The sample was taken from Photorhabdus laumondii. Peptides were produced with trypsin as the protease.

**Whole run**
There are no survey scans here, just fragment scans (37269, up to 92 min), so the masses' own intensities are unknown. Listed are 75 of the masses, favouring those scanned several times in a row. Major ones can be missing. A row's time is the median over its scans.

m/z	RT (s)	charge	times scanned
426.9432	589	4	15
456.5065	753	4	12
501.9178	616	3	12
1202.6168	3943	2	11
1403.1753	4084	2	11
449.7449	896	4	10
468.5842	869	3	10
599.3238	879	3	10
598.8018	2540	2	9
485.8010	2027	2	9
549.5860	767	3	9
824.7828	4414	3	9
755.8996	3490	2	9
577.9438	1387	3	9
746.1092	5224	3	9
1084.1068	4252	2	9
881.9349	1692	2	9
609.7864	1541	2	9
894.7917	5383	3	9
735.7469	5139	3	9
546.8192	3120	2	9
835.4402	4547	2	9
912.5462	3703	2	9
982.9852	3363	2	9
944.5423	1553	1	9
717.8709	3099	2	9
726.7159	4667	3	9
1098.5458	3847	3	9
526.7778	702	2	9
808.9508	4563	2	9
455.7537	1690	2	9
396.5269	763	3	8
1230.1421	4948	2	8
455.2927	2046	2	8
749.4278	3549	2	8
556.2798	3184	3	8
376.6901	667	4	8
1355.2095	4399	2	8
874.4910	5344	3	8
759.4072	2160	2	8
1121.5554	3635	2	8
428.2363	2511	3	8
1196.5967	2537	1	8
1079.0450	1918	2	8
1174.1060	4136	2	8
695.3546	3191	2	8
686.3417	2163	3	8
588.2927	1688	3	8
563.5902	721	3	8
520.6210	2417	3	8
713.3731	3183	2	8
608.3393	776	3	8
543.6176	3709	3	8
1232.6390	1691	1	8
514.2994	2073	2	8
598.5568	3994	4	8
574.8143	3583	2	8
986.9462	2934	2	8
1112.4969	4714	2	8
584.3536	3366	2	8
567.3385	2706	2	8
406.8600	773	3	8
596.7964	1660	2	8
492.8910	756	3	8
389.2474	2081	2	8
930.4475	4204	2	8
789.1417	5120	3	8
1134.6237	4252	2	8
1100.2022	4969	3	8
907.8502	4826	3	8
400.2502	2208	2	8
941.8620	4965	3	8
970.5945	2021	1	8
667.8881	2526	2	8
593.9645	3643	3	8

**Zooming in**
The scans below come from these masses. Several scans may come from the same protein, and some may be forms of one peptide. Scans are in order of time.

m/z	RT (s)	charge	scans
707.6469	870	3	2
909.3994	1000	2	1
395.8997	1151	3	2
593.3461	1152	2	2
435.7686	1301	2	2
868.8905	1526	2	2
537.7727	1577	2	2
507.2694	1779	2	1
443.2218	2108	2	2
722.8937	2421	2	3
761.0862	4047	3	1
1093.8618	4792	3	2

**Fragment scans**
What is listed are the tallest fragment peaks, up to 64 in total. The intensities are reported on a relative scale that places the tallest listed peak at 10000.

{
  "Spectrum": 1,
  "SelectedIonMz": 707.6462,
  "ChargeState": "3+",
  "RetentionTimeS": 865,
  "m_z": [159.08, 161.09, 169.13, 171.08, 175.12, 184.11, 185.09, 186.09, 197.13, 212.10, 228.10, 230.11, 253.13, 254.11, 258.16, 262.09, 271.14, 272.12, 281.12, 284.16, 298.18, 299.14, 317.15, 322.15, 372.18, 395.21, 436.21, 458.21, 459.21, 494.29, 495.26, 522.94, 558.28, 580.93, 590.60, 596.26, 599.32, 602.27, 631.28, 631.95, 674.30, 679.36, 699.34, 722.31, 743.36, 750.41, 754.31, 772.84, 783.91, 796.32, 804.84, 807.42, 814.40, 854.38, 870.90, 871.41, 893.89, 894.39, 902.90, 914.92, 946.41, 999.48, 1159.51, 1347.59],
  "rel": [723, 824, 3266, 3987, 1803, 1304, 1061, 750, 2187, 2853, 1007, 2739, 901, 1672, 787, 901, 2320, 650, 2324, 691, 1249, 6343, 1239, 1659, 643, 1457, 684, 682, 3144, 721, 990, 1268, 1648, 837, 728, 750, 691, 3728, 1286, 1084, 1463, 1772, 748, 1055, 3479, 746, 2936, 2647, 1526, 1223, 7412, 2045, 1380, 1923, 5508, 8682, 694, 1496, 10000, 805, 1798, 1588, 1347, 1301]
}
Putative IDs:
1) AGTSPVTC(cam)STC(cam)QGAGQVHM(ox)R	0.99
From: Chaperone protein DnaJ (dnaJ, Q7N8Y3)
Interpreted peaks: 902.90 [y16++] | 871.41 [y16-CH4SO++ M+1] | 804.84 [y14++] | 299.14 [b4-H2O] | 870.90 [y16-CH4SO++] | 743.36 [y6] | 169.13 [int. PV-CO] | 459.21 [y3] | 754.31 [y13++] | 212.10 [b3-H2O] | 230.11 [b3] | 772.84 [y14-CH4SO++] | 197.13 [int. PV] | 807.42 [y8-CH4SO] | 854.38 [y15++] | 175.12 [y1] | 946.41 [y17++] | 679.36 [y6-CH4SO] | 322.15 [y2] | 558.28 [y4] | 999.48 [y9] | 894.39 [y16-NH3++] | 674.30 [y12++] | 395.21 [y3-CH4SO] | 814.40 [y7] | 1159.51 [y10] | 1347.59 [y12] | 631.28 [y17+++] | 298.18 [int. PVT] | 317.15 [b4] | 796.32 [y14-NH3++] | 185.09 [int. SP] | 722.31 [y13-CH4SO++] | 495.26 [b6-H2O] | 262.09 [int. TC(cam)] | 258.16 [y2-CH4SO] | 186.09 [int. QG] | 750.41 [y7-CH4SO] | 159.08 [int. GT] | 494.29 [y4-CH4SO] | 893.89 [y16-H2O++] | 284.16 [int. SPV] | 436.21 [y8++] | 458.21 [int. PVTC(cam)] | 372.18 [y6++]

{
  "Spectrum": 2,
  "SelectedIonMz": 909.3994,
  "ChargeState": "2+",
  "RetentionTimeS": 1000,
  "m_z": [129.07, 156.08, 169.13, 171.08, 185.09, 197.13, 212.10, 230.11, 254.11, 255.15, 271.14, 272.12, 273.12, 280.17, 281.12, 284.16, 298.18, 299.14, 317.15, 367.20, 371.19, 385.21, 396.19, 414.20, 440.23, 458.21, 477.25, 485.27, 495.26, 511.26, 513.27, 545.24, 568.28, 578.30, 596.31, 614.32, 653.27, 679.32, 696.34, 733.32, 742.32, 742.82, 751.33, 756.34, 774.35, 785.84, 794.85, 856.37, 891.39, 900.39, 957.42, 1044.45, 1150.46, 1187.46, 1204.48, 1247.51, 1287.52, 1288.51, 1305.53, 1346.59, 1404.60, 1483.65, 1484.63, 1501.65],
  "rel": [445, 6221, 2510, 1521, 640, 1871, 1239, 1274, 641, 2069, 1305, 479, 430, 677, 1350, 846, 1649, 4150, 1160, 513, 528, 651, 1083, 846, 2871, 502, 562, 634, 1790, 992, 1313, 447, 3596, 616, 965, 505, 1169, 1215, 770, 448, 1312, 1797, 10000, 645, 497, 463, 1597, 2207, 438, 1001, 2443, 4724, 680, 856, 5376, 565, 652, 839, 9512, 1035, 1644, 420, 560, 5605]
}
Against scan 1, this peptide measures about 303.13 Da lighter. Shared peaks include that scan's b3 and b4. Moved by the same mass: that scan's y3 to 156.08 (y1 here), y4 to 255.15 (y2 here), y6 to 440.23 (y4 here), y7 to 511.26 (y5 here), y9 to 696.34 (y7 here).
Putative IDs:
1) AGTSPVTC(cam)STC(cam)QGAGQVH	0.99
From: Chaperone protein DnaJ (dnaJ, Q7N8Y3)
Interpreted peaks: 751.33 [y14++] | 1305.53 [y12] | 156.08 [y1] | 1501.65 [y14] | 1204.48 [y11] | 1044.45 [y10] | 299.14 [b4-H2O] | 568.28 [y6] | 440.23 [y4] | 169.13 [int. PV-CO] | 957.42 [y9] | 856.37 [y8] | 255.15 [y2] | 197.13 [int. PV] | 742.82 [y14-NH3++] | 495.26 [b6-H2O] | 298.18 [int. PVT] | 1404.60 [y13] | 794.85 [y15++] | 513.27 [b6] | 742.32 [y14-H2O++] | 230.11 [b3] | 212.10 [b3-H2O] | 679.32 [y7-NH3] | 653.27 [y12++] | 317.15 [b4] | 396.19 [b5-H2O] | 900.39 [prec-H2O++] | 511.26 [y5] | 596.31 [b7-H2O] | 1187.46 [y11-NH3] | 284.16 [int. SPV] | 414.20 [b5] | 1288.51 [y12-NH3] | 696.34 [y7] | 280.17 [int. PVT-H2O] | 1287.52 [y12-H2O] | 385.21 [int. TSPV] | 756.34 [b8-H2O] | 185.09 [int. SP] | 485.27 [a6] | 1484.63 [y14-NH3] | 614.32 [b7] | 458.21 [int. PVTC(cam)] | 774.35 [b8] | 785.84 [y15-H2O++] | 545.24 [int. PVTC(cam)S] | 129.07 [b2] | 1483.65 [y14-H2O]

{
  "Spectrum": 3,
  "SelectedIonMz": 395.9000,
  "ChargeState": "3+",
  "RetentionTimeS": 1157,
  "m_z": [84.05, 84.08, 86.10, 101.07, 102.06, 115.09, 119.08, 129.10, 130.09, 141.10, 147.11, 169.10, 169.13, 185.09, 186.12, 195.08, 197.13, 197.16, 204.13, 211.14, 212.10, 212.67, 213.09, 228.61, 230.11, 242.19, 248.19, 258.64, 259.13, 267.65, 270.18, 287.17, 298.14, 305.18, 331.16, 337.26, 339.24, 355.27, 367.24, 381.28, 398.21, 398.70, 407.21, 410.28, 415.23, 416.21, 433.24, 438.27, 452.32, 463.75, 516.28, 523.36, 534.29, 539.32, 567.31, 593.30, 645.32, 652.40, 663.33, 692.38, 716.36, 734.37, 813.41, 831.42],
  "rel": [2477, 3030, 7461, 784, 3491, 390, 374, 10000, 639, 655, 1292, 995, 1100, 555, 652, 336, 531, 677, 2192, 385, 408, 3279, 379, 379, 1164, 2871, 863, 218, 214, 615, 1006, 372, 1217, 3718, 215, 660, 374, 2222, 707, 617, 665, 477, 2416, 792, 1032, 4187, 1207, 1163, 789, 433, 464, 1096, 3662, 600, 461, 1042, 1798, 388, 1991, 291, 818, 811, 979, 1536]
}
Putative IDs:
1) LKIPAETQTGK	0.99
From: Chaperone protein DnaJ (dnaJ, Q7N8Y3)
Interpreted peaks: 129.10 [y1-H2O] | 86.10 [immonium L/I] | 416.21 [y8++] | 305.18 [y3] | 534.29 [y5] | 102.06 [immonium E] | 84.08 [immonium K-NH3] | 242.19 [b2] | 84.05 [immonium E-H2O] | 407.21 [y8-H2O++] | 355.27 [b3] | 204.13 [y2] | 663.33 [y6] | 645.32 [y6-H2O] | 831.42 [y8] | 147.11 [y1] | 298.14 [int. PAE] | 433.24 [y4] | 230.11 [int. TQ] | 169.13 [b3-H2O++] | 523.36 [b5] | 415.23 [y4-H2O] | 169.10 [int. PA] | 813.41 [y8-H2O] | 716.36 [y7-H2O] | 734.37 [y7] | 410.28 [int. KIPA] | 452.32 [b4] | 101.07 [immonium Q] | 337.26 [b3-H2O] | 141.10 [int. PA-CO] | 186.12 [y2-H2O] | 130.09 [y1-NH3] | 267.65 [y5++] | 516.28 [y5-H2O] | 463.75 [y9-H2O++] | 212.10 [int. TQ-H2O] | 652.40 [b6] | 211.14 [int. IP] | 339.24 [int. KIP] | 287.17 [y3-H2O] | 258.64 [y5-H2O++] | 331.16 [int. TQT] | 259.13 [y5-NH3++]

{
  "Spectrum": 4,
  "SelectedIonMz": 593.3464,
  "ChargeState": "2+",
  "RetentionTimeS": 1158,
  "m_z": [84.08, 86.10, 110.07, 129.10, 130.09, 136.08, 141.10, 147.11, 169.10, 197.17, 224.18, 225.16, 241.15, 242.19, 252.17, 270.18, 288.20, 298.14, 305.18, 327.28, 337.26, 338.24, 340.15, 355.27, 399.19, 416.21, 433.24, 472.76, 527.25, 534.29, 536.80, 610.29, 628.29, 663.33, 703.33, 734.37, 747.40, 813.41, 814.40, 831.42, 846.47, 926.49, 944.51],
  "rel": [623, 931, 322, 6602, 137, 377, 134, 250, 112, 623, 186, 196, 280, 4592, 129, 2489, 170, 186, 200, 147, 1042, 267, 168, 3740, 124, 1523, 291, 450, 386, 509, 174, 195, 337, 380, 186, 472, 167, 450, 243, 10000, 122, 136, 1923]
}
The same neutral mass as scan 3, in a different charge state and at about the same time. Shared peaks include scan 3's y1, y3, y4, y5, y6, y7, y8 and y8++.
Putative IDs:
1) LKIPAETQTGK	0.99
From: Chaperone protein DnaJ (dnaJ, Q7N8Y3)
Interpreted peaks: 831.42 [y8] | 129.10 [y1-H2O] | 242.19 [b2] | 355.27 [b3] | 944.51 [y9] | 416.21 [y8++] | 337.26 [b3-H2O] | 86.10 [immonium L/I] | 84.08 [immonium K-NH3] | 534.29 [y5] | 734.37 [y7] | 813.41 [y8-H2O] | 472.76 [y9++] | 527.25 [int. PAETQ] | 663.33 [y6] | 628.29 [int. PAETQT] | 433.24 [y4] | 338.24 [b3-NH3] | 147.11 [y1] | 814.40 [y8-NH3] | 305.18 [y3] | 225.16 [b2-NH3] | 224.18 [b2-H2O] | 298.14 [int. PAE] | 536.80 [y10++] | 327.28 [a3] | 130.09 [y1-NH3] | 926.49 [y9-H2O] | 141.10 [int. PA-CO] | 399.19 [int. PAET] | 169.10 [int. PA]

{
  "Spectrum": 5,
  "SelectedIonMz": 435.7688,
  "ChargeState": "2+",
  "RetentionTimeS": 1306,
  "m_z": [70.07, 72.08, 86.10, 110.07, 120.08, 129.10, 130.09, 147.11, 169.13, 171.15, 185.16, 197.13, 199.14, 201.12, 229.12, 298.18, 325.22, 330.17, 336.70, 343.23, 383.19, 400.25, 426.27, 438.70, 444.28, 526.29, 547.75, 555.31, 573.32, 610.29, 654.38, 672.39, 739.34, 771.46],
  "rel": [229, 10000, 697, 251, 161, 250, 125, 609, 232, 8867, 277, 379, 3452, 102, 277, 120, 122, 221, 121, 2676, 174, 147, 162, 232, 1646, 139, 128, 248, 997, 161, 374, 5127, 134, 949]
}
Putative IDs:
1) VVVETPVK	0.99
From: Chaperone protein DnaJ (dnaJ, Q7N8Y3)
Interpreted peaks: 72.08 [immonium V] | 171.15 [a2] | 672.39 [y6] | 199.14 [b2] | 343.23 [y3] | 444.28 [y4] | 573.32 [y5] | 771.46 [y7] | 147.11 [y1] | 197.13 [int. PV] | 654.38 [y6-H2O] | 229.12 [int. VE] | 129.10 [y1-H2O] | 555.31 [y5-H2O] | 169.13 [int. PV-CO] | 70.07 [immonium P] | 330.17 [int. VET] | 426.27 [y4-H2O] | 130.09 [y1-NH3] | 325.22 [y3-H2O] | 336.70 [y6++] | 298.18 [int. TPV] | 201.12 [int. VE-CO]

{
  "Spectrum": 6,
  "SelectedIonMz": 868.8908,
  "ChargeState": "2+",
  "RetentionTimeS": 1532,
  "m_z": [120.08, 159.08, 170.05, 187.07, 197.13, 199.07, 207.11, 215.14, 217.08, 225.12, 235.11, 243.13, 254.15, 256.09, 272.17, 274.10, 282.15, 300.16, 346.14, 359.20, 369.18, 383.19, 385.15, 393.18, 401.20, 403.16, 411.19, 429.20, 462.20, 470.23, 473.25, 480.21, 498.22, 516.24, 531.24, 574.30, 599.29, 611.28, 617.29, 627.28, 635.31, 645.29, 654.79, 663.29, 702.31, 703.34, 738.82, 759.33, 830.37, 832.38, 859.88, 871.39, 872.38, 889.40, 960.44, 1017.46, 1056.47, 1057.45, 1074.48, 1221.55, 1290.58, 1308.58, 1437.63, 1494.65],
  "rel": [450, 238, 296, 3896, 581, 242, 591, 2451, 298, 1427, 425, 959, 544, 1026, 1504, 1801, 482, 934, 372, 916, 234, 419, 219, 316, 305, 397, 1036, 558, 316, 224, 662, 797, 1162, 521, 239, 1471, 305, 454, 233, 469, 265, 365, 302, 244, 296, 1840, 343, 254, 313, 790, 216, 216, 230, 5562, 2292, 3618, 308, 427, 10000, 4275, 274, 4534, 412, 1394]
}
Putative IDs:
1) ELGESFGGAGEETNSPR	0.99
From: Chaperone protein DnaJ (dnaJ, Q7N8Y3)
Interpreted peaks: 1074.48 [y11] | 889.40 [y8] | 1308.58 [y13] | 1221.55 [y12] | 187.07 [int. GE] | 1017.46 [y10] | 215.14 [a2] | 960.44 [y9] | 703.34 [y6] | 274.10 [int. GES] | 272.17 [y2] | 574.30 [y5] | 225.12 [b2-H2O] | 1494.65 [y15] | 498.22 [b5-H2O] | 411.19 [b4-H2O] | 256.09 [int. GES-H2O] | 243.13 [b2] | 300.16 [b3] | 359.20 [y3] | 832.38 [y7] | 473.25 [y4] | 207.11 [int. SF-CO] | 429.20 [b4] | 282.15 [b3-H2O] | 611.28 [y12++] | 120.08 [immonium F] | 1057.45 [y11-NH3] | 235.11 [int. SF] | 1437.63 [y14] | 645.29 [b6-H2O] | 738.82 [y15-H2O++] | 830.37 [b9-H2O] | 1056.47 [y11-H2O] | 401.20 [a4] | 654.79 [y13++] | 217.08 [int. ES] | 702.31 [b7-H2O] | 1290.58 [y13-H2O] | 635.31 [a6] | 759.33 [b8-H2O] | 663.29 [b6] | 199.07 [int. ES-H2O] | 159.08 [int. GE-CO] | 872.38 [y8-NH3] | 859.88 [prec-H2O++] | 871.39 [y8-H2O]

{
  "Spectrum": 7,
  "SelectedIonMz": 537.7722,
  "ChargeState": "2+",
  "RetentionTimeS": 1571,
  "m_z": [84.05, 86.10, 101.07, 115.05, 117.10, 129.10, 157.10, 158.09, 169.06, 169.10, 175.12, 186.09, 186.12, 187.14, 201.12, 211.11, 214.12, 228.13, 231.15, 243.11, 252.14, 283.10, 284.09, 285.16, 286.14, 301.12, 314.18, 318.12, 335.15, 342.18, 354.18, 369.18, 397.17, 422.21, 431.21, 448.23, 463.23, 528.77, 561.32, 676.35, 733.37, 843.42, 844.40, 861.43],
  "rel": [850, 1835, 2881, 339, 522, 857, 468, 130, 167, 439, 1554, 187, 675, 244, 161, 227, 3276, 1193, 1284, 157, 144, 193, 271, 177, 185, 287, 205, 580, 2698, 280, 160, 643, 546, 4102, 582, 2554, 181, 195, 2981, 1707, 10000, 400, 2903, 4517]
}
Putative IDs:
1) GGVQGDLLC(cam)R	0.99
From: Chaperone protein DnaJ (dnaJ, Q7N8Y3)
Interpreted peaks: 733.37 [y6] | 861.43 [y7] | 422.21 [y7-H2O++] | 214.12 [b3] | 561.32 [y4] | 844.40 [y7-NH3] | 101.07 [immonium Q] | 335.15 [y2] | 448.23 [y3] | 86.10 [immonium L/I] | 676.35 [y5] | 175.12 [y1] | 228.13 [int. VQ] | 129.10 [int. GV-CO] | 84.05 [immonium Q-NH3] | 186.12 [a3] | 431.21 [y7++] | 318.12 [y2-NH3] | 157.10 [int. GV] | 843.42 [y7-H2O] | 115.05 [b2] | 301.12 [int. QGD] | 342.18 [b4] | 314.18 [a4] | 528.77 [prec-H2O++] | 186.09 [int. QG] | 286.14 [int. GDL] | 285.16 [int. GVQ] | 158.09 [y1-NH3]

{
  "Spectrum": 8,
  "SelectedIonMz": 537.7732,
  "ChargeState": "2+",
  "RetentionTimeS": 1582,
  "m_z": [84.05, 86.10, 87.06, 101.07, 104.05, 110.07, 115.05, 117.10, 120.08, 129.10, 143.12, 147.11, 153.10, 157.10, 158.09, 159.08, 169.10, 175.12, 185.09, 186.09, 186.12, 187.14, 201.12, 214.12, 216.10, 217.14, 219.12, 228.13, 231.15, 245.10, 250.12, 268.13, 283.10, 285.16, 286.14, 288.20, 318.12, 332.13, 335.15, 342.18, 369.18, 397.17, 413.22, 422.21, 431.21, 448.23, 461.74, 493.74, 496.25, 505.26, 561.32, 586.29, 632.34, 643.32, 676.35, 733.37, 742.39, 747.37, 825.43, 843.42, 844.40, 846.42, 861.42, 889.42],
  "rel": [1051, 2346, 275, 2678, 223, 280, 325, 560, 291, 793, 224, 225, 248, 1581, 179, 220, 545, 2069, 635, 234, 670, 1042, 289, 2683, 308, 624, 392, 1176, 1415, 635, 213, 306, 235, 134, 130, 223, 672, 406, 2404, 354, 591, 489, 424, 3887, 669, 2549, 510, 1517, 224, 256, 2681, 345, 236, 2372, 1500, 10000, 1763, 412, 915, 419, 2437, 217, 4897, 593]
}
The same precursor as scan 7 and at about the same time. The peaks in common include that scan's y1, y2, y3, y4, y5, y6, y7 and y7++.
Putative IDs:
1) GGVQGDLLC(cam)R	0.99
From: Chaperone protein DnaJ (dnaJ, Q7N8Y3)
Interpreted peaks: 733.37 [y6] | 861.42 [y7] | 422.21 [y7-H2O++] | 214.12 [b3] | 561.32 [y4] | 101.07 [immonium Q] | 448.23 [y3] | 844.40 [y7-NH3] | 335.15 [y2] | 86.10 [immonium L/I] | 175.12 [y1] | 157.10 [int. GV] | 676.35 [y5] | 228.13 [int. VQ] | 84.05 [immonium Q-NH3] | 129.10 [int. GV-CO] | 318.12 [y2-NH3] | 186.12 [a3] | 431.21 [y7++] | 342.18 [b4] | 115.05 [b2] | 87.06 [a2] | 186.09 [int. QG] | 158.09 [y1-NH3] | 285.16 [int. GVQ] | 286.14 [int. GDL]

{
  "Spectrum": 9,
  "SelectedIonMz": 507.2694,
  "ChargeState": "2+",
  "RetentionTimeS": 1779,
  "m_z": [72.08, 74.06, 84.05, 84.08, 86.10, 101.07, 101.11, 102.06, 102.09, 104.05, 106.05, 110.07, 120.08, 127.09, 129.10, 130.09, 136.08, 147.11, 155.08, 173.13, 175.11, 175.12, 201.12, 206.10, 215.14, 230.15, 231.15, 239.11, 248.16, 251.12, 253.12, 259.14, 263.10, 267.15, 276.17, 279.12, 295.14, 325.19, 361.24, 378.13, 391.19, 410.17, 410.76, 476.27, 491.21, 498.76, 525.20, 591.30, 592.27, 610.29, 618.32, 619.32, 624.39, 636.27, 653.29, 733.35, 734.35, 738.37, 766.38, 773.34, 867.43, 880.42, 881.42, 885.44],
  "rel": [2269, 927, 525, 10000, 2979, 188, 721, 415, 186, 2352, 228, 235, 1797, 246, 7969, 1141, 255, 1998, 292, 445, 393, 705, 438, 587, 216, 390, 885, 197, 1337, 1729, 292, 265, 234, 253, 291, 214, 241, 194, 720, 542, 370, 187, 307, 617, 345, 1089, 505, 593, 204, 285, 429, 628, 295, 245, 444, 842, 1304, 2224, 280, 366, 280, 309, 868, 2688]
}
Putative IDs:
1) KFFDDLTK	0.99
From: Chaperone protein DnaJ (dnaJ, Q7N8Y3)
Interpreted peaks: 84.08 [immonium K-NH3] | 129.10 [y1-H2O] | 86.10 [immonium L/I] | 885.44 [y7] | 738.37 [y6] | 147.11 [y1] | 120.08 [immonium F] | 248.16 [y2] | 130.09 [y1-NH3] | 498.76 [prec-NH3++] | 74.06 [immonium T] | 101.11 [a1] | 361.24 [y3] | 476.27 [y4] | 591.30 [y5] | 378.13 [int. FDD] | 525.20 [int. FFDD] | 653.29 [b5] | 230.15 [y2-H2O] | 491.21 [int. FDDL] | 276.17 [b2] | 867.43 [b7] | 766.38 [b6] | 259.14 [b2-NH3] | 636.27 [b5-NH3] | 410.17 [int. FFD]
Apparently also in the isolation window: MFDNLTDR/2 at m/z 506.23, with 175.12 [y1] | 279.12 [b2] | 391.19 [y3] | 618.32 [y5] | 733.35 [y6] | 880.42 [y7]

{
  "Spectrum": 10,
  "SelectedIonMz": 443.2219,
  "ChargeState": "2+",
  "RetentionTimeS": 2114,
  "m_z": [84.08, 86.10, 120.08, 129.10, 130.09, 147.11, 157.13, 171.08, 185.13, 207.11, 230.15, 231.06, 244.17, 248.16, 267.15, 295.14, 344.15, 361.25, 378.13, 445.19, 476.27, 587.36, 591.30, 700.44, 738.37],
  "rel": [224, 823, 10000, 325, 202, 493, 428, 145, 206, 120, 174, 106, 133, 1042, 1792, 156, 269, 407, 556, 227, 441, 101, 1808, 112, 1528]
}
Relative to scan 9, the neutral mass is about 128.10 Da lighter. Shared peaks include that scan's y1, y2, y3, y4, y5 and y6.
Putative IDs:
1) FFDDLTK	0.99
From: Chaperone protein DnaJ (dnaJ, Q7N8Y3)
Interpreted peaks: 120.08 [immonium F] | 591.30 [y5] | 267.15 [a2] | 738.37 [y6] | 248.16 [y2] | 86.10 [immonium L/I] | 378.13 [int. FDD] | 147.11 [y1] | 476.27 [y4] | 361.25 [y3] | 129.10 [y1-H2O] | 344.15 [int. DDL] | 445.19 [int. DDLT] | 84.08 [immonium K-NH3] | 130.09 [y1-NH3] | 230.15 [y2-H2O] | 295.14 [b2] | 231.06 [int. DD]

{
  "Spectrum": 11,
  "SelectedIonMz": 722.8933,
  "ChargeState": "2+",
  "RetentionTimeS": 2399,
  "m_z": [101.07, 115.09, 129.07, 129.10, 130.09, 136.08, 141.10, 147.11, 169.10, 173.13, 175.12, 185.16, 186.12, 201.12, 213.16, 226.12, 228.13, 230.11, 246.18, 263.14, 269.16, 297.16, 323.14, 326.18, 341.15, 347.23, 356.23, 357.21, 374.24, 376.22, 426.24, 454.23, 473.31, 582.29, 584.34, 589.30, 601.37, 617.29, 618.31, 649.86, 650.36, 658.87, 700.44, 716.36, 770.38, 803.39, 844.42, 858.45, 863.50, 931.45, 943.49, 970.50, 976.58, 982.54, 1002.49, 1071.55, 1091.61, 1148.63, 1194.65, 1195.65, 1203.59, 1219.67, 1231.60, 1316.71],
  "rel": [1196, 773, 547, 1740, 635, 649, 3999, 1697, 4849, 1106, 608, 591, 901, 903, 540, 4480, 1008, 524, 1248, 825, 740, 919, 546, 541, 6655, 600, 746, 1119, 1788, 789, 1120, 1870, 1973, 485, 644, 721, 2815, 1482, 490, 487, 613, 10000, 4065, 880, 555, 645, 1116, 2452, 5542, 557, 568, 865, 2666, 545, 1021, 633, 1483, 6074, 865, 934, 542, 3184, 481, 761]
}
Putative IDs:
1) GAPAGDLYVQVQVK	0.99
From: Chaperone protein DnaJ (dnaJ, Q7N8Y3)
Interpreted peaks: 658.87 [y12++] | 341.15 [int. PAGD] | 1148.63 [y10] | 863.50 [y7] | 169.10 [int. AP] | 226.12 [b3] | 700.44 [y6] | 141.10 [int. AP-CO] | 1219.67 [y11] | 601.37 [y5] | 976.58 [y8] | 473.31 [y4] | 454.23 [int. PAGDL] | 374.24 [y3] | 129.10 [y1-H2O] | 147.11 [y1] | 1091.61 [y9] | 617.29 [int. PAGDLY] | 246.18 [y2] | 101.07 [a2] | 357.21 [y3-NH3] | 844.42 [b9] | 228.13 [int. VQ] | 297.16 [b4] | 263.14 [int. YV] | 376.22 [int. LYV] | 356.23 [y3-H2O] | 269.16 [a4] | 136.08 [immonium Y] | 584.34 [y5-NH3] | 130.09 [y1-NH3] | 1071.55 [b11] | 650.36 [y12-NH3++] | 129.07 [b2] | 618.31 [int. PAGDLY M+1] | 649.86 [y12-H2O++] | 582.29 [b7]

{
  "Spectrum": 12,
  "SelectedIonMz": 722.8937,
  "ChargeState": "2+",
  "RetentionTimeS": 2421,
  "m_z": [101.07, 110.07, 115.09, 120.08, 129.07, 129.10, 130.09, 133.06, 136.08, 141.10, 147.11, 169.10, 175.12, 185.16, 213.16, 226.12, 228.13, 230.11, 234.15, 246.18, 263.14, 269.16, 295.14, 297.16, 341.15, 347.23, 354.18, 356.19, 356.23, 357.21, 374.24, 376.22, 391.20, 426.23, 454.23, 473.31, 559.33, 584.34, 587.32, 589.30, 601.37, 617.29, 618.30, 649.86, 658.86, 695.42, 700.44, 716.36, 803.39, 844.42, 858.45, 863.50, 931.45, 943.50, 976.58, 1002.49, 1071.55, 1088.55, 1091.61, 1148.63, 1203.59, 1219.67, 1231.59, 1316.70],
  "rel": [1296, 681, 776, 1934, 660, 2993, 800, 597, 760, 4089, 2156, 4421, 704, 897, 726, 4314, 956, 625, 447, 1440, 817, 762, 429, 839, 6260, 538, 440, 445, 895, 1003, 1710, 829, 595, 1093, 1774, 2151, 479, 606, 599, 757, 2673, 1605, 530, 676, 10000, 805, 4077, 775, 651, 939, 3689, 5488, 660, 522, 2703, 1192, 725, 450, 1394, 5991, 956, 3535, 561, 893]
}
The same precursor as scan 11 and at about the same time. The peaks in common include that scan's y5, y6, y7, y8, y9, y10, y11 and y12++.
Putative IDs:
1) GAPAGDLYVQVQVK	0.99
From: Chaperone protein DnaJ (dnaJ, Q7N8Y3)
Interpreted peaks: 658.86 [y12++] | 341.15 [int. PAGD] | 1148.63 [y10] | 863.50 [y7] | 169.10 [int. AP] | 226.12 [b3] | 141.10 [int. AP-CO] | 700.44 [y6] | 1219.67 [y11] | 129.10 [y1-H2O] | 976.58 [y8] | 601.37 [y5] | 147.11 [y1] | 473.31 [y4] | 454.23 [int. PAGDL] | 374.24 [y3] | 617.29 [int. PAGDLY] | 246.18 [y2] | 1091.61 [y9] | 101.07 [a2] | 357.21 [y3-NH3] | 228.13 [int. VQ] | 844.42 [b9] | 356.23 [y3-H2O] | 297.16 [b4] | 376.22 [int. LYV] | 263.14 [int. YV] | 130.09 [y1-NH3] | 269.16 [a4] | 136.08 [immonium Y] | 1071.55 [b11] | 649.86 [y12-H2O++] | 129.07 [b2] | 584.34 [y5-NH3] | 391.20 [int. YVQ] | 618.30 [int. PAGDLY M+1] | 356.19 [int. QVQ] | 354.18 [b5]
Apparently also in the isolation window: KLDMVPVEC(cam)VVR/2 at m/z 722.89, with 175.12 [y1] | 587.32 [b5] | 858.45 [y7] | 1088.55 [y9] | 1203.59 [y10]

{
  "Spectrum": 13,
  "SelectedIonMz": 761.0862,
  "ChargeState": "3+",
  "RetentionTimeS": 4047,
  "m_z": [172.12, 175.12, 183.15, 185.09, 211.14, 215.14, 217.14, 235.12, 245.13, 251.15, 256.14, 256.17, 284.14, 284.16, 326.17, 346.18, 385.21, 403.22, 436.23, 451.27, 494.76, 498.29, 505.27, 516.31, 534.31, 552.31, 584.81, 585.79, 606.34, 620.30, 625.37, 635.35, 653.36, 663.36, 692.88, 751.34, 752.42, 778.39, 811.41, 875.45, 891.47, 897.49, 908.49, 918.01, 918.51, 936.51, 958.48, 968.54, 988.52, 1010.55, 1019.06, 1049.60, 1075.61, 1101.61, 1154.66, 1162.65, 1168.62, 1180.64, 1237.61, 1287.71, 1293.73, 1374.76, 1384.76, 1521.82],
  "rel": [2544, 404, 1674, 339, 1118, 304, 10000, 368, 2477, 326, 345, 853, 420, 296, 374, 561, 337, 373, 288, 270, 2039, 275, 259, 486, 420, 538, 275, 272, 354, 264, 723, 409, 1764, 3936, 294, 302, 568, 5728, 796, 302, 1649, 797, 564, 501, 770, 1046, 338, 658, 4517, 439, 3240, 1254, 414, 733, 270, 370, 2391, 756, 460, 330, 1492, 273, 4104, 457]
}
Putative IDs: none found

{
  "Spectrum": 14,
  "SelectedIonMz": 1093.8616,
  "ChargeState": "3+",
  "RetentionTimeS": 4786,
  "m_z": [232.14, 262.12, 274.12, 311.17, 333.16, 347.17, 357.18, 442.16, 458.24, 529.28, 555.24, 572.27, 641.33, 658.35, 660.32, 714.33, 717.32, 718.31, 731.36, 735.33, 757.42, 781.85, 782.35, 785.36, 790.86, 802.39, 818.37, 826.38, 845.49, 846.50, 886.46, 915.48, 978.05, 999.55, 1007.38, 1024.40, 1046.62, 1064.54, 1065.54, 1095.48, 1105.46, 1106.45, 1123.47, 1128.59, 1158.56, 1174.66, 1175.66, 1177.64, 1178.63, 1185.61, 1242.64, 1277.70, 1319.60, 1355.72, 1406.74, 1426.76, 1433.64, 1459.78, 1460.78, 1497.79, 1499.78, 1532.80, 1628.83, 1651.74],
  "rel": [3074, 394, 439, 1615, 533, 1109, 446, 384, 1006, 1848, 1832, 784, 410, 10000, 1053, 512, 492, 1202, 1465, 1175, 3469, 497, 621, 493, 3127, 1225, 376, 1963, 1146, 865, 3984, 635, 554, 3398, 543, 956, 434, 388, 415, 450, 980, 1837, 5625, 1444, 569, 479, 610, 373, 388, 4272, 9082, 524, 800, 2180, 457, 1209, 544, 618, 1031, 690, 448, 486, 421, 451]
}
Putative IDs:
1) QESNLYC(cam)EVPVNFAMAALGGEIEVPTLDGR	0.99
From: Chaperone protein DnaJ (dnaJ, Q7N8Y3)
Interpreted peaks: 658.35 [y6] | 1242.64 [y12] | 1123.47 [b9] | 1185.61 [y11] | 886.46 [y8] | 757.42 [y7] | 999.55 [y9] | 232.14 [y2] | 1355.72 [y13] | 529.28 [int. PVNFA] | 1106.45 [b9-NH3] | 555.24 [b5-NH3] | 311.17 [int. PVN] | 1128.59 [y10] | 1426.76 [y14] | 718.31 [b6-NH3] | 735.33 [b6] | 347.17 [y3] | 660.32 [int. PVNFAM] | 458.24 [int. PVNF] | 1105.46 [b9-H2O] | 1024.40 [b8] | 1319.60 [b11] | 572.27 [b5] | 1497.79 [y15] | 1433.64 [b12] | 1007.38 [b8-NH3] | 333.16 [int. NFA] | 717.32 [b6-H2O] | 1651.74 [b14] | 1095.48 [a9] | 357.18 [int. LGGE] | 274.12 [int. AMA] | 1628.83 [y16] | 641.33 [y6-NH3] | 262.12 [int. NF] | 442.16 [b4-NH3]
Apparently also in the isolation window: IISGGEGHDVVLVEVGGTVGDIESLPFLEAIR/3 at m/z 1093.25, with 845.49 [y7] | 1064.54 [b11] | 1174.66 [y10] | 1177.64 [b12] | 1459.78 [y13]

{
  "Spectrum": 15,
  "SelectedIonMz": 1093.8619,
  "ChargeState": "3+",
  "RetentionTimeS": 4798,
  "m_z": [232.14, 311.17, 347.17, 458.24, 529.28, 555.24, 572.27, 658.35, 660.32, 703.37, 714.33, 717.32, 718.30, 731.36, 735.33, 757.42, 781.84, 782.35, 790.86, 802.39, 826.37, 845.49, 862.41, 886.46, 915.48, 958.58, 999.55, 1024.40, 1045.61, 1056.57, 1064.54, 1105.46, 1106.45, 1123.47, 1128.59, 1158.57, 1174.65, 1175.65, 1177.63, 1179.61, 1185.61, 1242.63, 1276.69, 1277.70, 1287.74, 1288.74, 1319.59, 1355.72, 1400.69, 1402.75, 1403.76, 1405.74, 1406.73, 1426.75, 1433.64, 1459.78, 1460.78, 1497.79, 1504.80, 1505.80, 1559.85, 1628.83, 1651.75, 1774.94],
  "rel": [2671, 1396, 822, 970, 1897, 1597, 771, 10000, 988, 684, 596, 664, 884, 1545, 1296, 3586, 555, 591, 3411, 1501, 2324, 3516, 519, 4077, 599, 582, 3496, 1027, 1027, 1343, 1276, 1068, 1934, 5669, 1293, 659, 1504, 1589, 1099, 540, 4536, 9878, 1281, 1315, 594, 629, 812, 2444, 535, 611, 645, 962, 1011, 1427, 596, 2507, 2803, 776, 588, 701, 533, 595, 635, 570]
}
Same precursor as scan 14 and at about the same time. The peaks in common include that scan's y9, y10, y11, y12, y13, y14, y15 and y16.
Putative IDs:
1) QESNLYC(cam)EVPVNFAMAALGGEIEVPTLDGR	0.99
From: Chaperone protein DnaJ (dnaJ, Q7N8Y3)
Interpreted peaks: 658.35 [y6] | 1242.63 [y12] | 1123.47 [b9] | 1185.61 [y11] | 886.46 [y8] | 757.42 [y7] | 999.55 [y9] | 232.14 [y2] | 1355.72 [y13] | 1106.45 [b9-NH3] | 529.28 [int. PVNFA] | 555.24 [b5-NH3] | 1426.75 [y14] | 311.17 [int. PVN] | 735.33 [b6] | 1128.59 [y10] | 1105.46 [b9-H2O] | 1024.40 [b8] | 660.32 [int. PVNFAM] | 458.24 [int. PVNF] | 718.30 [b6-NH3] | 347.17 [y3] | 1319.59 [b11] | 1497.79 [y15] | 572.27 [b5] | 717.32 [b6-H2O] | 1651.75 [b14] | 1433.64 [b12] | 1628.83 [y16]
Apparently also in the isolation window: IISGGEGHDVVLVEVGGTVGDIESLPFLEAIR/3 at m/z 1093.25, with 845.49 [y7] | 958.58 [y8] | 1045.61 [y9] | 1064.54 [b11] | 1174.65 [y10] | 1177.63 [b12] | 1276.69 [b13] | 1287.74 [y11] | 1402.75 [y12] | 1405.74 [b14] | 1459.78 [y13] | 1504.80 [b15]

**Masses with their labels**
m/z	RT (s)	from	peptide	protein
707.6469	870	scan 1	AGTSPVTC(cam)STC(cam)QGAGQVHM(ox)R	dnaJ
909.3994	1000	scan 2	AGTSPVTC(cam)STC(cam)QGAGQVH	dnaJ
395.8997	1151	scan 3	LKIPAETQTGK	dnaJ
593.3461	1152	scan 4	LKIPAETQTGK	dnaJ
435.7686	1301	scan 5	VVVETPVK	dnaJ
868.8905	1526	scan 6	ELGESFGGAGEETNSPR	dnaJ
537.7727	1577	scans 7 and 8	GGVQGDLLC(cam)R	dnaJ
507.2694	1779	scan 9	KFFDDLTK	dnaJ
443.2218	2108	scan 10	FFDDLTK	dnaJ
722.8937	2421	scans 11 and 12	GAPAGDLYVQVQVK	dnaJ
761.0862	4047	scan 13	unassigned	-
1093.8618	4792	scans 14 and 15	QESNLYC(cam)EVPVNFAMAALGGEIEVPTLDGR	dnaJ

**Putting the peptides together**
- Scans 1, 2, 3, 4, 5, 6, 7, 8, 9, 10, 11, 12, 14 and 15: 10 peptides of Chaperone protein DnaJ (dnaJ, Q7N8Y3). These scans cover residues 150-169, 234-247, 255-284, 287-297, 311-328, 339-355 and 365-372 of its 372 residues.